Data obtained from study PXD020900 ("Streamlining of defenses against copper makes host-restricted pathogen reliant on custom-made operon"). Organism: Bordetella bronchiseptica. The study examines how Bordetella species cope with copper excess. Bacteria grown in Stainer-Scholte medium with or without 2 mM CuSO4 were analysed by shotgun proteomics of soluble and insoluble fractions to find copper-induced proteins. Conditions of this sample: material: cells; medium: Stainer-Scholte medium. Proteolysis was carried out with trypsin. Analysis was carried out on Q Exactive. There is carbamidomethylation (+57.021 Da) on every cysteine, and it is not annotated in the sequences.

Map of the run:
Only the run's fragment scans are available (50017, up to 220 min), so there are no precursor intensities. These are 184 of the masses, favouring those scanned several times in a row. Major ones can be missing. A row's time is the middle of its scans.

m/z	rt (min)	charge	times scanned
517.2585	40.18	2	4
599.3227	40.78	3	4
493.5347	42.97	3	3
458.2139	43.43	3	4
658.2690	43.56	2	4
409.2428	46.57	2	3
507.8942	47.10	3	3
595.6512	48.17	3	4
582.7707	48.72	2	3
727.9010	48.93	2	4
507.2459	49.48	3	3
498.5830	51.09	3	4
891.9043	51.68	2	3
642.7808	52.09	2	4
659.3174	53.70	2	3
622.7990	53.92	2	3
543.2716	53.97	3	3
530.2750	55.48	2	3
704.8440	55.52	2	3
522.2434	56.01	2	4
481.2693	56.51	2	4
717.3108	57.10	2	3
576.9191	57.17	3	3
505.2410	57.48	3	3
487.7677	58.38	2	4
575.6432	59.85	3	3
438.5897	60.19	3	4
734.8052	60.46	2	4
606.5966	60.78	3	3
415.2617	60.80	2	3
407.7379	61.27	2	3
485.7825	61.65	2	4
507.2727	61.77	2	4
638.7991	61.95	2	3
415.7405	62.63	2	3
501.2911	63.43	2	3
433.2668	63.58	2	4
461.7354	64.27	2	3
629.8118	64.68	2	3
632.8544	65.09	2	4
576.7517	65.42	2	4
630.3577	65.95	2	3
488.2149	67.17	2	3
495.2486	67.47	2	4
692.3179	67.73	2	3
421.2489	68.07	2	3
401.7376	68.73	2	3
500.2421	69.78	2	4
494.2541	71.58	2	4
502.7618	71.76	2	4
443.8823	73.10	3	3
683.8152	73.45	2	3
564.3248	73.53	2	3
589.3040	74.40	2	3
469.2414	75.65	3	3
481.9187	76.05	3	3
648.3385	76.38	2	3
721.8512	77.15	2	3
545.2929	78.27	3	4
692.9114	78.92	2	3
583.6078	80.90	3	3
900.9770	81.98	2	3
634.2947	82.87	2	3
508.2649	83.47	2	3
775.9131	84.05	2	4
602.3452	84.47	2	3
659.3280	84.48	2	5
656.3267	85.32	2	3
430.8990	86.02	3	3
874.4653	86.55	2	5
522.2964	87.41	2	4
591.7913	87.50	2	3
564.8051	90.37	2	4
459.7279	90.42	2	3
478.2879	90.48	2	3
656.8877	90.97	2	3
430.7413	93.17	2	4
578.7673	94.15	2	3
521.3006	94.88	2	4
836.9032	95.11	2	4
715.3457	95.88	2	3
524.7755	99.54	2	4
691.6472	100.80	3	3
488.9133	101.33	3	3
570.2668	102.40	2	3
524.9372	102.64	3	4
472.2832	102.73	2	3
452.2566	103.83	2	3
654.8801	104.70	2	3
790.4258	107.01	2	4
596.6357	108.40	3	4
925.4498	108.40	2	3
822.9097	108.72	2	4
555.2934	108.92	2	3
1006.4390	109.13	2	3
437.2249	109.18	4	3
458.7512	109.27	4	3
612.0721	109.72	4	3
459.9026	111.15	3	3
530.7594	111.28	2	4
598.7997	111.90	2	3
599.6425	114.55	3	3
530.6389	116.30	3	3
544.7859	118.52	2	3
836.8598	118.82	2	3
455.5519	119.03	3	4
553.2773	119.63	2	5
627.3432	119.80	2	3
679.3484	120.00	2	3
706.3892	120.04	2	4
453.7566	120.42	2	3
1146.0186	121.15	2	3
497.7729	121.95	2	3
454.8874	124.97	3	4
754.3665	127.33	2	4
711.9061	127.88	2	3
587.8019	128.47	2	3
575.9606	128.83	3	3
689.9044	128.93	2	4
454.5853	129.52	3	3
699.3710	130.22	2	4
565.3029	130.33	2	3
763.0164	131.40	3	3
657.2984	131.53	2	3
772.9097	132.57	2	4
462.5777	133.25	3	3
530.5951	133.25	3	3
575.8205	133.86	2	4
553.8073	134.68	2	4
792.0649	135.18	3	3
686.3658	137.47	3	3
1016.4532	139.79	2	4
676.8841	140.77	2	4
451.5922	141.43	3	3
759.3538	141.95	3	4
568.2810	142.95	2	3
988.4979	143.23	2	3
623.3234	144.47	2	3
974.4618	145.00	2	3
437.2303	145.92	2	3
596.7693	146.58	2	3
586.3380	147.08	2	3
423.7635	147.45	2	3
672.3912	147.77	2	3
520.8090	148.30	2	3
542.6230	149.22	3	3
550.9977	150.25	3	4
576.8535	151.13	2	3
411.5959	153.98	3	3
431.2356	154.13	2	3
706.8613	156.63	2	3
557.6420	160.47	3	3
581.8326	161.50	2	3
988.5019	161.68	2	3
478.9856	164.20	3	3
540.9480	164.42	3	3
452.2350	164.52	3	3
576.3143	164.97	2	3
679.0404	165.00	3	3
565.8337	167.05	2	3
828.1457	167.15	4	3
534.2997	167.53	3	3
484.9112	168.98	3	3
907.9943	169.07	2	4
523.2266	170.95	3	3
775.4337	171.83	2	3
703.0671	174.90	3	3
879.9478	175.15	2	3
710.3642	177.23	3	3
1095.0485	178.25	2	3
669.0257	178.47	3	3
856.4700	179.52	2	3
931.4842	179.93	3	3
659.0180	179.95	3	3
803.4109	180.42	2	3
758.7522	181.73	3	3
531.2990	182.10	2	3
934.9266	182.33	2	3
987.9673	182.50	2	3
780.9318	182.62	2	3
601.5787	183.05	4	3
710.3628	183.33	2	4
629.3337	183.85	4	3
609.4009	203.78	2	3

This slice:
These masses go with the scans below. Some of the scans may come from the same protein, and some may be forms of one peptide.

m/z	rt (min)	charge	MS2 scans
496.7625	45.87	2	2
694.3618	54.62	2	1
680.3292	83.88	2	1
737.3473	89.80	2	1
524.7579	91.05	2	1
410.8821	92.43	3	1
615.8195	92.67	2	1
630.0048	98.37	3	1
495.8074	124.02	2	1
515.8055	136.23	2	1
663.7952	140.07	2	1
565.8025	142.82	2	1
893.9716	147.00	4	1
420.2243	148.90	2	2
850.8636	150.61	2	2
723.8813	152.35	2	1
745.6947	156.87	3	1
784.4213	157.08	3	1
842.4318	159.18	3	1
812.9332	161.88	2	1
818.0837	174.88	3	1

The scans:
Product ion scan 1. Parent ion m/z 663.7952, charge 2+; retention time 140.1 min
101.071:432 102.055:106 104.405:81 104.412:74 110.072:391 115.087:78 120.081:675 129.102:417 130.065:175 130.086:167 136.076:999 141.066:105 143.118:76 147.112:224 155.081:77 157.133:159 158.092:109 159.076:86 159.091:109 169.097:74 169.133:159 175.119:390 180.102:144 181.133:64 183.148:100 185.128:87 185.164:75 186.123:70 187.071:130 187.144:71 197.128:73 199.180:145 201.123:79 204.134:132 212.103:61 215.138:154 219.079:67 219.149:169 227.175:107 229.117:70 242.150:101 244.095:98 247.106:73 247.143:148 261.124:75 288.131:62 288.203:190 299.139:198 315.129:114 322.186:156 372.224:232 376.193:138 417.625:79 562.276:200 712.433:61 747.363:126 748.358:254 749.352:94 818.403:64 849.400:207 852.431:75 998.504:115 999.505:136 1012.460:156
Likeliest peptide: ADQYTWWSNR (0.99)
Interpreted peaks:
imm(Q)	101.071
imm(Y)	136.076
y1-NH3+	158.092
a2+	159.076
imm(W)	159.091
y1+	175.119
b2+	187.071
b3+	315.129
y3+	376.193
y4+	562.276
y5+	748.358
y6+	849.400
y7+	1012.460

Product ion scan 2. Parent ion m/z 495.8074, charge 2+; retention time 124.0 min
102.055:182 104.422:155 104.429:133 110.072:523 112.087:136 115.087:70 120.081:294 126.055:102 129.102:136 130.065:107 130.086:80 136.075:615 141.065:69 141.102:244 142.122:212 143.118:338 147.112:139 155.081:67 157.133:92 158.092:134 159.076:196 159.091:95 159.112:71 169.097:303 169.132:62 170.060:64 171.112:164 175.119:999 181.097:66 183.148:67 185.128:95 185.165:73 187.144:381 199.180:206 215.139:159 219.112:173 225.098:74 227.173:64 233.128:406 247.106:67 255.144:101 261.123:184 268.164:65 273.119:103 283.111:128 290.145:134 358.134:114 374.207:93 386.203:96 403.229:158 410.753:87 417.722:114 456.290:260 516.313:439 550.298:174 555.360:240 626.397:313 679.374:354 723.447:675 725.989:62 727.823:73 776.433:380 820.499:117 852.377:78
Likeliest peptide: VAPPAVALPR (0.99)
Interpreted peaks:
imm(R-NH3)	112.087
a2+	143.118
y1-NH3+	158.092
b2+	171.112
y1+	175.119
y2-NH3+	255.144
b3+	268.164
y8++	410.753
y4+	456.290
y5+	555.360
y6+	626.397
y7+	723.447
y8+	820.499

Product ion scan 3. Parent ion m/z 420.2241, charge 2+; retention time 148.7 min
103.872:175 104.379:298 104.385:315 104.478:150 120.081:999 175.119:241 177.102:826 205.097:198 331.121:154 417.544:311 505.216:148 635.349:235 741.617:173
Likeliest peptide: GFVDVFR (0.85)
Interpreted peaks:
imm(F)	120.081
y1+	175.119
a2+	177.102
b2+	205.097
y5+	635.349

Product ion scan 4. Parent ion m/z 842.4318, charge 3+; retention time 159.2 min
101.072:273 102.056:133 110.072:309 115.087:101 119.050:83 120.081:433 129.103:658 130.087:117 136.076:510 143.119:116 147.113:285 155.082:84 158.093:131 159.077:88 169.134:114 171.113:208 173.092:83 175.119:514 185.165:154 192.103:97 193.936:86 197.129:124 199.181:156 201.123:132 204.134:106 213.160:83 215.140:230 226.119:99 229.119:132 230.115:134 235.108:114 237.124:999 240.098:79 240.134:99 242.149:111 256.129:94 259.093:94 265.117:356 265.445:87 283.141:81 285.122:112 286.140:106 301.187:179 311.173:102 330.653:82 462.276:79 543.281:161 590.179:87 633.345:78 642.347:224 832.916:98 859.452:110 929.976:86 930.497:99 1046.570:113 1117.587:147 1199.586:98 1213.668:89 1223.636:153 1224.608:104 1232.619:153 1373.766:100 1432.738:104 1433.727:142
Likeliest peptide: TYAGSSVAAANVSIDAGKDLNLSGSR as its M+1 isotope (0.85)
Interpreted peaks:
imm(Y)	136.076
y1-NH3+	158.093
y1+	175.119
a2+	237.124
internal VAA	242.149
b2+	265.117
y19++	929.976
y10+	1046.570
y11+	1117.587
y12+	1232.619
y14+	1432.738

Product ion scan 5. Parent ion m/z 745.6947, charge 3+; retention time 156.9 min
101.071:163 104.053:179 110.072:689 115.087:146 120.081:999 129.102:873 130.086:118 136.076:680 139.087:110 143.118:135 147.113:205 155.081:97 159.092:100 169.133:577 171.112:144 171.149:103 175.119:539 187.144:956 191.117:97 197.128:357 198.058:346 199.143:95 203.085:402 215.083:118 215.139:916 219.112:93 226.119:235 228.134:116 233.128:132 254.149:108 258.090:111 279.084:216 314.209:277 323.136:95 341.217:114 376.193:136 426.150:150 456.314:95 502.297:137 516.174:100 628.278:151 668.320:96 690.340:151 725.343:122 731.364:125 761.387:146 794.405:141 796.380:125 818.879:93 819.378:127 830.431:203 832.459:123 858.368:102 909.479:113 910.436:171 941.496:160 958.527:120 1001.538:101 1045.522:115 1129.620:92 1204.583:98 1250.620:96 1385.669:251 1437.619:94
Likeliest peptide: TLVAPVGSAGFNFNTEHDNSR as its M+2 isotope (0.80)
Interpreted peaks:
imm(H)	110.072
imm(F)	120.081
y1+	175.119
a2+	187.144
b2-H2O+	197.128
b2+	215.139
internal PVG	254.149
b3+	314.209
y3+	376.193
y5+	628.278
y7+	858.368
y12+	1437.619

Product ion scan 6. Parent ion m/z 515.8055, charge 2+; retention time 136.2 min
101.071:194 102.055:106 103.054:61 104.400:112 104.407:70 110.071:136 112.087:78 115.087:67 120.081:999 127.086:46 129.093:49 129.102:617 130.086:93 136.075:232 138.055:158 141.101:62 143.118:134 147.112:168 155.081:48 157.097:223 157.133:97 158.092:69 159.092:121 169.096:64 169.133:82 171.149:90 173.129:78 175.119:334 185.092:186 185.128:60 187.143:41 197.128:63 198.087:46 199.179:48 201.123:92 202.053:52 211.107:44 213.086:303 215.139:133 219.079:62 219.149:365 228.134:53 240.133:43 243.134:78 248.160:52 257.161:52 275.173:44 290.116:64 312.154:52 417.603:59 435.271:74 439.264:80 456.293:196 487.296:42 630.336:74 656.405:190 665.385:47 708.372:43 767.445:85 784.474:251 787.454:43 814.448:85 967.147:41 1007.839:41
Likeliest peptide: FVQSLPALR (0.80)
Interpreted peaks:
imm(Q)	101.071
imm(R-NH3)	112.087
imm(F)	120.081
y1-NH3+	158.092
y1+	175.119
a2+	219.149
y4-NH3+	439.264
y4+	456.293
y6+	656.405
y7-NH3+	767.445
y7+	784.474

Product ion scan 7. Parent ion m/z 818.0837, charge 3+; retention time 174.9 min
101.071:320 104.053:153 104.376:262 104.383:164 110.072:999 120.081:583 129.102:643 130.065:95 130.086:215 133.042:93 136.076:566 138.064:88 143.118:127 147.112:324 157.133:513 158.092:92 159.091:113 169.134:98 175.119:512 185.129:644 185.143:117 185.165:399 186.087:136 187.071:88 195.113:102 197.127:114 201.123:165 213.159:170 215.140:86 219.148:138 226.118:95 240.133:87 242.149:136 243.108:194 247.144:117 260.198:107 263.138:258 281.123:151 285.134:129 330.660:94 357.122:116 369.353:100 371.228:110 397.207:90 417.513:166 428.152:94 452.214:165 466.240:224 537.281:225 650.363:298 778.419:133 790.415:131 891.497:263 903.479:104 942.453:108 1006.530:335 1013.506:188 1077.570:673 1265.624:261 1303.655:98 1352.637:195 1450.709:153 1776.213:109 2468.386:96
Likeliest peptide: KGLQPWMTAHNADVLCLQEIK (0.65)
Interpreted peaks:
imm(Q)	101.071
imm(M)	104.053
imm(H)	110.072
y1-H2O+	129.102
y1-NH3+	130.086
imm(C(cam))	133.042
y1+	147.112
imm(W)	159.091
y2+	260.198
y3-H2O+	371.228
y6+	790.415
y7+	903.479
b9+	1013.506
b13+	1450.709
Looks chimeric with: ALANGMADLQLAQYR (2+), giving y1+ 175.119, b2+ 185.129, y3+ 466.240, y4+ 537.281, y5+ 650.363, y6+ 778.419, y8+ 1006.530, y9+ 1077.570, y11+ 1265.624

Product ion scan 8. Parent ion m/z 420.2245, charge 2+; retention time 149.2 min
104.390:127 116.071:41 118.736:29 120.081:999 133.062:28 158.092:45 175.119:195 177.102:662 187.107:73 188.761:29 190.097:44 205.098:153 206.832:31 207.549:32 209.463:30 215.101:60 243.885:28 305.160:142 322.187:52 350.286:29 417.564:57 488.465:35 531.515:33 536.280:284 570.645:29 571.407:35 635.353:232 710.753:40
Same precursor as scan 3. Recurring here: that scan's b2+, y1+ and y5+.
Likeliest peptide: GFVDVFR (0.99)
Interpreted peaks:
imm(F)	120.081
y1-NH3+	158.092
y1+	175.119
a2+	177.102
internal VD-CO	187.107
b2+	205.098
internal VD	215.101
y2-NH3+	305.160
y2+	322.187
y4+	536.280
y5+	635.353

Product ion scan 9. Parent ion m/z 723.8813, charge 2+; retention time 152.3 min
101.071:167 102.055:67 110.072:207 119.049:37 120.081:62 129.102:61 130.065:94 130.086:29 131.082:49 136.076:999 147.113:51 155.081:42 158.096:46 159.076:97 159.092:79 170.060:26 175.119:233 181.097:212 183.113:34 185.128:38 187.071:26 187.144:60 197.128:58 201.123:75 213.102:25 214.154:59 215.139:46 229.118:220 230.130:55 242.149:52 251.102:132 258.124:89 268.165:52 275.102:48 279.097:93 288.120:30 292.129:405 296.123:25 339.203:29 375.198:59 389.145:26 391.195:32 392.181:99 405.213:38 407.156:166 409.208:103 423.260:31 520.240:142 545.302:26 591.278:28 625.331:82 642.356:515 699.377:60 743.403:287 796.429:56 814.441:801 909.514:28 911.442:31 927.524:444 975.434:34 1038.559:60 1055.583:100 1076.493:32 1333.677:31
Likeliest peptide: IDYQIATPGIAER (0.99)
Interpreted peaks:
imm(Q)	101.071
imm(E)	102.055
imm(Y)	136.076
internal PG	155.081
y1+	175.119
internal IA	185.128
a2+	201.123
internal QI-CO	214.154
b2+	229.118
internal QI	242.149
internal DY-CO	251.102
internal PGI	268.165
internal DY	279.097
internal YQ	292.129
internal PGIA	339.203
y3+	375.198
b3+	392.181
internal YQI	405.213
internal DYQ	407.156
b4+	520.240
y5+	545.302
y6-NH3+	625.331
y6+	642.356
y7+	743.403
y8-H2O+	796.429
y8+	814.441
y9-H2O+	909.514
y9+	927.524
y10-NH3+	1038.559
y10+	1055.583
y12+	1333.677

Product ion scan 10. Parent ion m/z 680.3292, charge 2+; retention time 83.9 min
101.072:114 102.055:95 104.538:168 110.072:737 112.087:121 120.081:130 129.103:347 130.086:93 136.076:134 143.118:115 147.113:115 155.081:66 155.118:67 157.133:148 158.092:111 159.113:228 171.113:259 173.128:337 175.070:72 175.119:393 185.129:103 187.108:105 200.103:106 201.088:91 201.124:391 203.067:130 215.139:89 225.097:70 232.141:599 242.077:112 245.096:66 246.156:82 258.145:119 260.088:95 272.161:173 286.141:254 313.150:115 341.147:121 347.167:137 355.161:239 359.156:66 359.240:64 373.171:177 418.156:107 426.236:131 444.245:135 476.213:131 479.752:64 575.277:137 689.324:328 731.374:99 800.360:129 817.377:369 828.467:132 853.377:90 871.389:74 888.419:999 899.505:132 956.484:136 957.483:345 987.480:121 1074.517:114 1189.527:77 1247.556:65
Likeliest peptide: LGDSVAQNVEDGR (0.99)
Interpreted peaks:
imm(Q)	101.072
imm(E)	102.055
imm(R-NH3)	112.087
a2+	143.118
y1-NH3+	158.092
internal SV-CO	159.113
b2+	171.113
internal DS-CO	175.070
y1+	175.119
internal SV	187.108
internal AQ	200.103
internal DS	203.067
y2+	232.141
internal GDS-H2O	242.077
a3+	258.145
internal GDS	260.088
b3+	286.141
y3+	347.167
b4-H2O+	355.161
internal GDSV	359.156
b4+	373.171
y4+	476.213
y5+	575.277
y6+	689.324
y7-NH3+	800.360
y7+	817.377
y8-NH3+	871.389
y8+	888.419
y9+	987.480
y10+	1074.517
y11+	1189.527

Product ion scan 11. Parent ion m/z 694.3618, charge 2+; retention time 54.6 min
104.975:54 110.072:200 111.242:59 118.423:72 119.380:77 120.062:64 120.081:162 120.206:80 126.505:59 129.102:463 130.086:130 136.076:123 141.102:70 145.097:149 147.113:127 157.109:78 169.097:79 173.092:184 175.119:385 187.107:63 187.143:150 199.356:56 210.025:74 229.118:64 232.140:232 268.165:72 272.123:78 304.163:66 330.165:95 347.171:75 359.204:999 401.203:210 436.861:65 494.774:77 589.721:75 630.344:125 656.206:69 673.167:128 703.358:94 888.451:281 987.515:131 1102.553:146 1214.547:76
Likeliest peptide: ATIDVGQTKDPSR (0.99)
Interpreted peaks:
a2+	145.097
y1-H2O+	157.109
b2+	173.092
y1+	175.119
internal ID	229.118
b3-H2O+	268.165
internal DVG	272.123
internal TID	330.165
y3+	359.204
b4+	401.203
y8+	888.451
y9+	987.515
y10+	1102.553

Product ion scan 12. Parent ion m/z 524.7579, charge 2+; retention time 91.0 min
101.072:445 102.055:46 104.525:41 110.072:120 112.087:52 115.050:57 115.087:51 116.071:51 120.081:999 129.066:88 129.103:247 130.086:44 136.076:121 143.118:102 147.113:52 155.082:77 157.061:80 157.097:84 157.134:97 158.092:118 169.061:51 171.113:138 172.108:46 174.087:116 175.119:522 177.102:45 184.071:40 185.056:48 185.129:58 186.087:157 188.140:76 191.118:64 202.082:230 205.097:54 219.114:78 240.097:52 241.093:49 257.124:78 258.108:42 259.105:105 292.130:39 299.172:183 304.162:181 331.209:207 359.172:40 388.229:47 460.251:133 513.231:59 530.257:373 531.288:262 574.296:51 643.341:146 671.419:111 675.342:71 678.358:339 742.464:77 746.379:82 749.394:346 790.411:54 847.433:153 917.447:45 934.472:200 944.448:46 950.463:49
Likeliest peptide: NSGFLPEER (0.99)
Interpreted peaks:
imm(E)	102.055
imm(R-NH3)	112.087
imm(F)	120.081
y1-NH3+	158.092
a2+	174.087
y1+	175.119
internal GF-CO	177.102
b2-H2O+	184.071
b2-NH3+	185.056
b2+	202.082
internal GF	205.097
b3-H2O+	241.093
b3+	259.105
internal SGF	292.130
y2+	304.162
y4-NH3+	513.231
y4+	530.257
y5+	643.341
y6+	790.411
y7+	847.433
y8-NH3+	917.447
y8+	934.472
Looks chimeric with: LGQAFAEGVR (2+), giving b2+ 171.113, b3+ 299.172, y3+ 331.209, y4+ 460.251, y5+ 531.288, y6+ 678.358, y7+ 749.394

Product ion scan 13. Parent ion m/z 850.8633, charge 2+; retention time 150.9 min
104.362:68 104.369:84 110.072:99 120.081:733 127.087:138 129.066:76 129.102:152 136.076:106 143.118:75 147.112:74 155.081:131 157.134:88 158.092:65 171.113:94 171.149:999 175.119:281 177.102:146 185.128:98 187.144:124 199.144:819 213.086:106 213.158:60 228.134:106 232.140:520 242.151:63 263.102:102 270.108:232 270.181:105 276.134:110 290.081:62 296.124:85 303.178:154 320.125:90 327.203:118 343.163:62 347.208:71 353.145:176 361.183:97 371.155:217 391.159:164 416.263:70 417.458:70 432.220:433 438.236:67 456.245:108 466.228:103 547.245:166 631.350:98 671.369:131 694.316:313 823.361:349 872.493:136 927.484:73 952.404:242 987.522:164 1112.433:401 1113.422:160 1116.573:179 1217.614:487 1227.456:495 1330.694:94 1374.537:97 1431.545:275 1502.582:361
Likeliest peptide: VVAGFDCEEFDAEGR (0.99)
Interpreted peaks:
imm(F)	120.081
internal AG	129.066
internal VA-CO	143.118
y1-NH3+	158.092
internal VA	171.113
a2+	171.149
y1+	175.119
b2+	199.144
internal VAG	228.134
y2+	232.140
internal FD	263.102
b3+	270.181
internal AGF	276.134
internal CE	290.081
internal GFD	320.125
b4+	327.203
y3+	361.183
internal AGFD	391.159
y4+	432.220
y5+	547.245
y6+	694.316
y7+	823.361
y8+	952.404
y9+	1112.433
y10+	1227.456
y11+	1374.537
y12+	1431.545
y13+	1502.582

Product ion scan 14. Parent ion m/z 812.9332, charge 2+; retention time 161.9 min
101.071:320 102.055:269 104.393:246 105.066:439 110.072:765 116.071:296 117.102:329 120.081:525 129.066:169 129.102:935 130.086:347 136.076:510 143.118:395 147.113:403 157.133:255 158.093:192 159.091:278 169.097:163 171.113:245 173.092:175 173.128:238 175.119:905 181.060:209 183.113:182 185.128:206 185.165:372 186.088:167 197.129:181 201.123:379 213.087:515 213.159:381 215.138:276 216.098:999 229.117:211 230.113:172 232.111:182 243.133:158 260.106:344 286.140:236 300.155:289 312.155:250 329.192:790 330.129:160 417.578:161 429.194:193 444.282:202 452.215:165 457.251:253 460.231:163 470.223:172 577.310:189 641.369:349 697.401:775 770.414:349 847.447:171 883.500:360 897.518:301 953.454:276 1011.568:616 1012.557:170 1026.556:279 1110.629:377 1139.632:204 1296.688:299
Likeliest peptide: SQIDAVQLEAIQPGR (0.99)
Interpreted peaks:
imm(Q)	101.071
imm(E)	102.055
y1-NH3+	158.093
y1+	175.119
b2+	216.098
internal DAV	286.140
internal IDA	300.155
b3-NH3+	312.155
y3+	329.192
y4+	457.251
y6+	641.369
y7+	770.414
y8+	883.500
y9+	1011.568
y10+	1110.629
b12+	1296.688

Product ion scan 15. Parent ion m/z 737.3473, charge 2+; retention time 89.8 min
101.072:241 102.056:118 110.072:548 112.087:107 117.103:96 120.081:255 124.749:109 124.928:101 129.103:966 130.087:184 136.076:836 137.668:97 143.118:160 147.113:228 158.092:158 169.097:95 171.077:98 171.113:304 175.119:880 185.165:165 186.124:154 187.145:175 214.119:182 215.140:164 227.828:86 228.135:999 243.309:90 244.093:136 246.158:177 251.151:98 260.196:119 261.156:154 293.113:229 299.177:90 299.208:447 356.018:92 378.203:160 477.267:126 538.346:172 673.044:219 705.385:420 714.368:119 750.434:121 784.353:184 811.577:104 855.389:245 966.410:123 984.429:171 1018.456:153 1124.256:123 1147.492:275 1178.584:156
Likeliest peptide: LGGVYEAGSSYENK (0.99)
Interpreted peaks:
imm(E)	102.056
y1-H2O+	129.103
y1-NH3+	130.087
imm(Y)	136.076
a2+	143.118
y1+	147.113
b2+	171.113
internal GGV	214.119
b3+	228.135
y2+	261.156
y7+	784.353
y8+	855.389
y9-H2O+	966.410
y9+	984.429
y10+	1147.492

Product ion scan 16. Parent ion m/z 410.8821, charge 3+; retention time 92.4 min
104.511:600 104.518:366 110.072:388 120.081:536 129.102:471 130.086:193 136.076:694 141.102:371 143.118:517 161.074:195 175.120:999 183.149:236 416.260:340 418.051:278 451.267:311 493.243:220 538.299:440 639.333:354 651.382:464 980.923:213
Likeliest peptide: KGYSGVGMYLR (0.90)
Interpreted peaks:
imm(Y)	136.076
y1+	175.120
y3+	451.267
b5+	493.243
y5+	639.333

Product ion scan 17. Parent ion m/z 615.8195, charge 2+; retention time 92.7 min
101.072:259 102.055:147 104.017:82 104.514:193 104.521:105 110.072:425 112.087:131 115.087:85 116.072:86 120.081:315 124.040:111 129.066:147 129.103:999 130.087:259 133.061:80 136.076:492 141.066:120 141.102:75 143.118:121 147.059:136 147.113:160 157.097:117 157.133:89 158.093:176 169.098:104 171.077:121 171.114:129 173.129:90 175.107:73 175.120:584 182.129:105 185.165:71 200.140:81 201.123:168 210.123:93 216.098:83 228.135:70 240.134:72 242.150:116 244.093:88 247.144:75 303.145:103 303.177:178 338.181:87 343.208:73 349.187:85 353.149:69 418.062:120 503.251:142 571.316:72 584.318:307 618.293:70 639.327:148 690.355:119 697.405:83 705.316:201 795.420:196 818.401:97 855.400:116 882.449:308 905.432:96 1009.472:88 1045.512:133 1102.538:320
Likeliest peptide: KGYSGVGMYLR (0.99)
Interpreted peaks:
imm(R-NH3)	112.087
imm(Y)	136.076
y1-NH3+	158.093
b2-NH3+	169.098
y1+	175.120
b3+	349.187
y5+	639.327
y7+	795.420
y8+	882.449
y9+	1045.512
y10+	1102.538
Looks chimeric with: KQISNLQQSISDAEQR (3+), giving y2+ 303.177, b5+ 571.316, y6+ 705.316, y7+ 818.401, y8+ 905.432

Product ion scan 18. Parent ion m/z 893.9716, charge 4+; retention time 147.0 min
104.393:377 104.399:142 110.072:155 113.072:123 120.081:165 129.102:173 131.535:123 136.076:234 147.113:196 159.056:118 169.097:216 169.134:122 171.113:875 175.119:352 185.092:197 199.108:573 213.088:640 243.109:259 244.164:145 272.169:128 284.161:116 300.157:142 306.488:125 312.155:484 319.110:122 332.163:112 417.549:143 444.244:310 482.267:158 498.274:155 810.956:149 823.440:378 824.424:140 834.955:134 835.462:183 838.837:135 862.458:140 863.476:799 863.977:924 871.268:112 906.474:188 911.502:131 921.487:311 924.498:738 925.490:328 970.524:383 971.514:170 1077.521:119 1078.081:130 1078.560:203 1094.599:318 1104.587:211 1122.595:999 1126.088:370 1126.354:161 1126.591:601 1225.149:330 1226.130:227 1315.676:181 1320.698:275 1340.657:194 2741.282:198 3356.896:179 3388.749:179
Likeliest peptide: NQVRPVETPTPTPDVVDGPPSRPATPPASPQPIR as its M+2 isotope (0.85); alternatively NQVRPVETPTPTPDVVDGPPSRPATPPASPQ(+0.98)PIR as its M+1 isotope (0.05)
Interpreted peaks for the leading candidate:
y1+	175.119
b2+	243.109
internal TPT	300.157
internal PDV	312.155
b4+	498.274
b7+	823.440
y16++	834.955
y16++ isotope	835.462
y17++	863.476
y17++ isotope	863.977
b8-H2O+	906.474
b8+	924.498
y19++	970.524
a10+	1094.599
b10-H2O+	1104.587
b10+	1122.595
y22++	1126.088
y22++ isotope	1126.591
y24++	1225.149
y26-NH3++	1315.676
b12+	1320.698

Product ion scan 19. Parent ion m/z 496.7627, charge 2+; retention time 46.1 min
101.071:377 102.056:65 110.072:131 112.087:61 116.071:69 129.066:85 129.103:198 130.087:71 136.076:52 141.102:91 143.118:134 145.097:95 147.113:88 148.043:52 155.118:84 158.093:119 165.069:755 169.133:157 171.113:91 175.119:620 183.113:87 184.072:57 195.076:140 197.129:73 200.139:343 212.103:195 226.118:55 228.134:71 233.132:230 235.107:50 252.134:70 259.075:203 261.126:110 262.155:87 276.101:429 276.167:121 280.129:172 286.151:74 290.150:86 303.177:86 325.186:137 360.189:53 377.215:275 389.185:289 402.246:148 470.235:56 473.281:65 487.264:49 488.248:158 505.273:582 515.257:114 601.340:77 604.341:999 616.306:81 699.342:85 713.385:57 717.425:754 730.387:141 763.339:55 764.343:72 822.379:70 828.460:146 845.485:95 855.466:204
Likeliest peptide: DLYLNAGAR (0.45)
Interpreted peaks:
imm(R-NH3)	112.087
imm(Y)	136.076
y1-NH3+	158.093
y1+	175.119
y3-NH3+	286.151
y3+	303.177
b4-H2O+	487.264
y5+	488.248
b4+	505.273
y6+	601.340

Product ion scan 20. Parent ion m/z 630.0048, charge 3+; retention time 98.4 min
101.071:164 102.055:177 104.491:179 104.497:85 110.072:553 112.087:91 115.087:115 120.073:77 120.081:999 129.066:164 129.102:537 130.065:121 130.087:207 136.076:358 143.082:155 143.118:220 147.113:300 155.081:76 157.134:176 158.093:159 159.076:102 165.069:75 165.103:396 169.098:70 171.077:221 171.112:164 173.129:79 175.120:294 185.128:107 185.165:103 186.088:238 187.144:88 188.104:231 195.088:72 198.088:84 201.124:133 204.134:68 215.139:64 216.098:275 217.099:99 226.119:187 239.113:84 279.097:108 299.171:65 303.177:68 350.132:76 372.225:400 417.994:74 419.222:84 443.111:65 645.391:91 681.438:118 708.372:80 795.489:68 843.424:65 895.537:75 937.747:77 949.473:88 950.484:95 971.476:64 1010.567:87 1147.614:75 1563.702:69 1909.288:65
Likeliest peptide: NTGQIVAGHDIHIINSAK (0.90)
Interpreted peaks:
imm(Q)	101.071
imm(H)	110.072
y1-H2O+	129.102
y1-NH3+	130.087
y1+	147.113
a2+	188.104
b2-H2O+	198.088
y2-NH3+	201.124
b2+	216.098
internal GQI	299.171
y4+	419.222
y6+	645.391
y8+	895.537
y9+	1010.567
y10+	1147.614

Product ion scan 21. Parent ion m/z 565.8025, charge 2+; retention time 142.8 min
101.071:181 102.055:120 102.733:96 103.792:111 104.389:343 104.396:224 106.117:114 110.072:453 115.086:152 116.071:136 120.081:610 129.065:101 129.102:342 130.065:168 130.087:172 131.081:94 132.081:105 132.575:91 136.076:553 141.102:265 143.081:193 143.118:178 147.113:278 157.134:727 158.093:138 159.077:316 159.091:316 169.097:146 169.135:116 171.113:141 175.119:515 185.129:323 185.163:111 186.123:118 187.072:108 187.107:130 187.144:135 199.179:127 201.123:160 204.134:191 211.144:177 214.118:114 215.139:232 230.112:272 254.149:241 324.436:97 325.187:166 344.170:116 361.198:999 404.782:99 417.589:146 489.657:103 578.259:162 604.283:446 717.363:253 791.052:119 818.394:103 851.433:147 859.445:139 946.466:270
Likeliest peptide: ALSAALGADWR (0.99)
Interpreted peaks:
a2+	157.134
y1-NH3+	158.093
imm(W)	159.091
y1+	175.119
b2+	185.129
internal SAA	230.112
b3-H2O+	254.149
b4-H2O+	325.187
y2-NH3+	344.170
y2+	361.198
y5+	604.283
y6+	717.363
y8+	859.445
y9+	946.466

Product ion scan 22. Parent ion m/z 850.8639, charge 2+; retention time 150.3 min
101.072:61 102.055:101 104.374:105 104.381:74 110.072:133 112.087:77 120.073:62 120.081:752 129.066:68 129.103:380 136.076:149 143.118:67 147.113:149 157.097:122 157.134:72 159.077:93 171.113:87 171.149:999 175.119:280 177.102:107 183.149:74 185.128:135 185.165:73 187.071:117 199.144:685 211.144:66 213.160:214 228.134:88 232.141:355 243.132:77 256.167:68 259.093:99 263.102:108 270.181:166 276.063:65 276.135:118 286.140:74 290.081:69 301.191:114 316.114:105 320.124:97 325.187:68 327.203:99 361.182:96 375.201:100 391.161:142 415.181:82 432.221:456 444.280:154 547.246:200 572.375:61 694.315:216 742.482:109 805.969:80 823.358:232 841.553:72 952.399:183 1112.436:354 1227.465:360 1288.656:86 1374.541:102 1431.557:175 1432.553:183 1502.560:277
Same precursor as scan 13. The peaks in common include scan 13's y5+, y6+, y7+, y8+, y9+, y10+, y11+ and y12+.
Likeliest peptide: VVAGFDCEEFDAEGR (0.99)
Interpreted peaks:
internal AG-CO	101.072
imm(E)	102.055
imm(R-NH3)	112.087
imm(F)	120.081
internal AG	129.066
internal VA-CO	143.118
internal DA-CO	159.077
internal VA	171.113
a2+	171.149
y1+	175.119
internal DA	187.071
b2+	199.144
internal VAG	228.134
y2+	232.141
internal EE	259.093
internal FD	263.102
b3+	270.181
internal DC	276.063
internal AGF	276.135
internal CE	290.081
internal DAE	316.114
internal GFD	320.124
b4+	327.203
y3+	361.182
internal VAGF	375.201
internal AGFD	391.161
y4+	432.221
y5+	547.246
y6+	694.315
y7+	823.358
y8+	952.399
y9+	1112.436
y10+	1227.465
y11+	1374.541
y12+	1431.557
y12+ isotope	1432.553

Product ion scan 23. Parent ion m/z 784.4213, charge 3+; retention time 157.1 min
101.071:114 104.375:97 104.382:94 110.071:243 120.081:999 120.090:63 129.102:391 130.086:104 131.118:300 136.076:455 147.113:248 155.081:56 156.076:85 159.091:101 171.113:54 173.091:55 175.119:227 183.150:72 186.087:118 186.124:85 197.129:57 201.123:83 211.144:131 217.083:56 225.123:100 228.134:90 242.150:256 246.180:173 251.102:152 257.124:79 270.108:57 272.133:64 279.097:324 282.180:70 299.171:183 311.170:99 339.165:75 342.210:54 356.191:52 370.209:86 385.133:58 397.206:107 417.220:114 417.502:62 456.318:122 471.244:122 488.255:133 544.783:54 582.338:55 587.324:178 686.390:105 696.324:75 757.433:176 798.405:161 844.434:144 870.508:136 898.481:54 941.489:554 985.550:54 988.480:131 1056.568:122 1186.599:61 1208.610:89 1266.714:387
Likeliest peptide: LQGAVSSEQGKPLADIAVVAGANR (0.90)
Interpreted peaks:
imm(Q)	101.071
y1+	175.119
b2-NH3+	225.123
internal GAV	228.134
b2+	242.150
internal QGA	257.124
y2-NH3+	272.133
internal PLA	282.180
b3+	299.171
a4+	342.210
internal QGAV	356.191
b4+	370.209
internal PLAD	397.206
y4+	417.220
y5+	488.255
y6+	587.324
y7+	686.390
y8+	757.433
y9+	870.508
y18++	898.481
y10+	985.550
y11+	1056.568
y13+	1266.714

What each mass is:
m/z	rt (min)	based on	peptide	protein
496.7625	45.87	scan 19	DLYLNAGAR (only a guess)	a variant or close relative of fhaB, if the peptide is right
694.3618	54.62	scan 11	ATIDVGQTKDPSR	fhaB
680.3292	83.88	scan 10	LGDSVAQNVEDGR	fhaB
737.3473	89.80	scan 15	LGGVYEAGSSYENK	fhaB
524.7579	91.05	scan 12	NSGFLPEER	Exodeoxyribonuclease III (A0ABR4RL69)
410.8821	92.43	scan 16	KGYSGVGMYLR	Exodeoxyribonuclease III (A0ABR4RL69)
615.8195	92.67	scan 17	KGYSGVGMYLR	Exodeoxyribonuclease III (A0ABR4RL69)
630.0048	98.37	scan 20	NTGQIVAGHDIHIINSAK	fhaB
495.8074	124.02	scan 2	VAPPAVALPR	fhaB
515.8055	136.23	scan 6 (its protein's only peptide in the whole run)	FVQSLPALR (uncertain)	Transcriptional regulator, IclR family, C-terminal domain protein (A0ABR4RLS4), if the peptide is right (rests on one peptide)
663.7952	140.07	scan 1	ADQYTWWSNR	Exodeoxyribonuclease III (A0ABR4RL69)
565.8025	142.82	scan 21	ALSAALGADWR	fhaB
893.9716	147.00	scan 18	NQVRPVETPTPTPDVVDGPPSRPATPPASPQPIR as its M+2 isotope	fhaB
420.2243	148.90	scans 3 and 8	GFVDVFR	Exodeoxyribonuclease III (A0ABR4RL69)
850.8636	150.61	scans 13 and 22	VVAGFDCEEFDAEGR	Exodeoxyribonuclease III (A0ABR4RL69)
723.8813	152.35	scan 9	IDYQIATPGIAER	Exodeoxyribonuclease III (A0ABR4RL69)
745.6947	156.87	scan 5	TLVAPVGSAGFNFNTEHDNSR as its M+2 isotope (uncertain)	fhaB, if the peptide is right
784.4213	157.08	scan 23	LQGAVSSEQGKPLADIAVVAGANR	fhaB
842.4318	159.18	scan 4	TYAGSSVAAANVSIDAGKDLNLSGSR as its M+1 isotope	fhaB
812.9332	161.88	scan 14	SQIDAVQLEAIQPGR	fhaB
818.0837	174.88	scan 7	KGLQPWMTAHNADVLCLQEIK (uncertain)	Exodeoxyribonuclease III (A0ABR4RL69), if the peptide is right

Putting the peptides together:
- Scans 1, 3, 8, 9, 12, 13, 16, 17 and 22: 6 peptides of Exodeoxyribonuclease III (xth_2, A0ABR4RL69). These scans cover residues 64-74, 80-94, 172-180, 191-197, 203-212 and 224-236 of its 262 residues. Scan 7 may belong here too.
- Scans 2, 4, 10, 11, 14, 15, 18, 20, 21 and 23: 10 peptides of Filamentous hemagglutinin/adhesin (fhaB, A0A0H3LWR4). These scans cover residues 182-205, 1669-1686, 2155-2169, 2175-2185, 2404-2413, 2692-2705, 2931-2943, 3084-3109, 3267-3279 and 3324-3357 of its 3652 residues. Scans 5 and 19 may belong here too.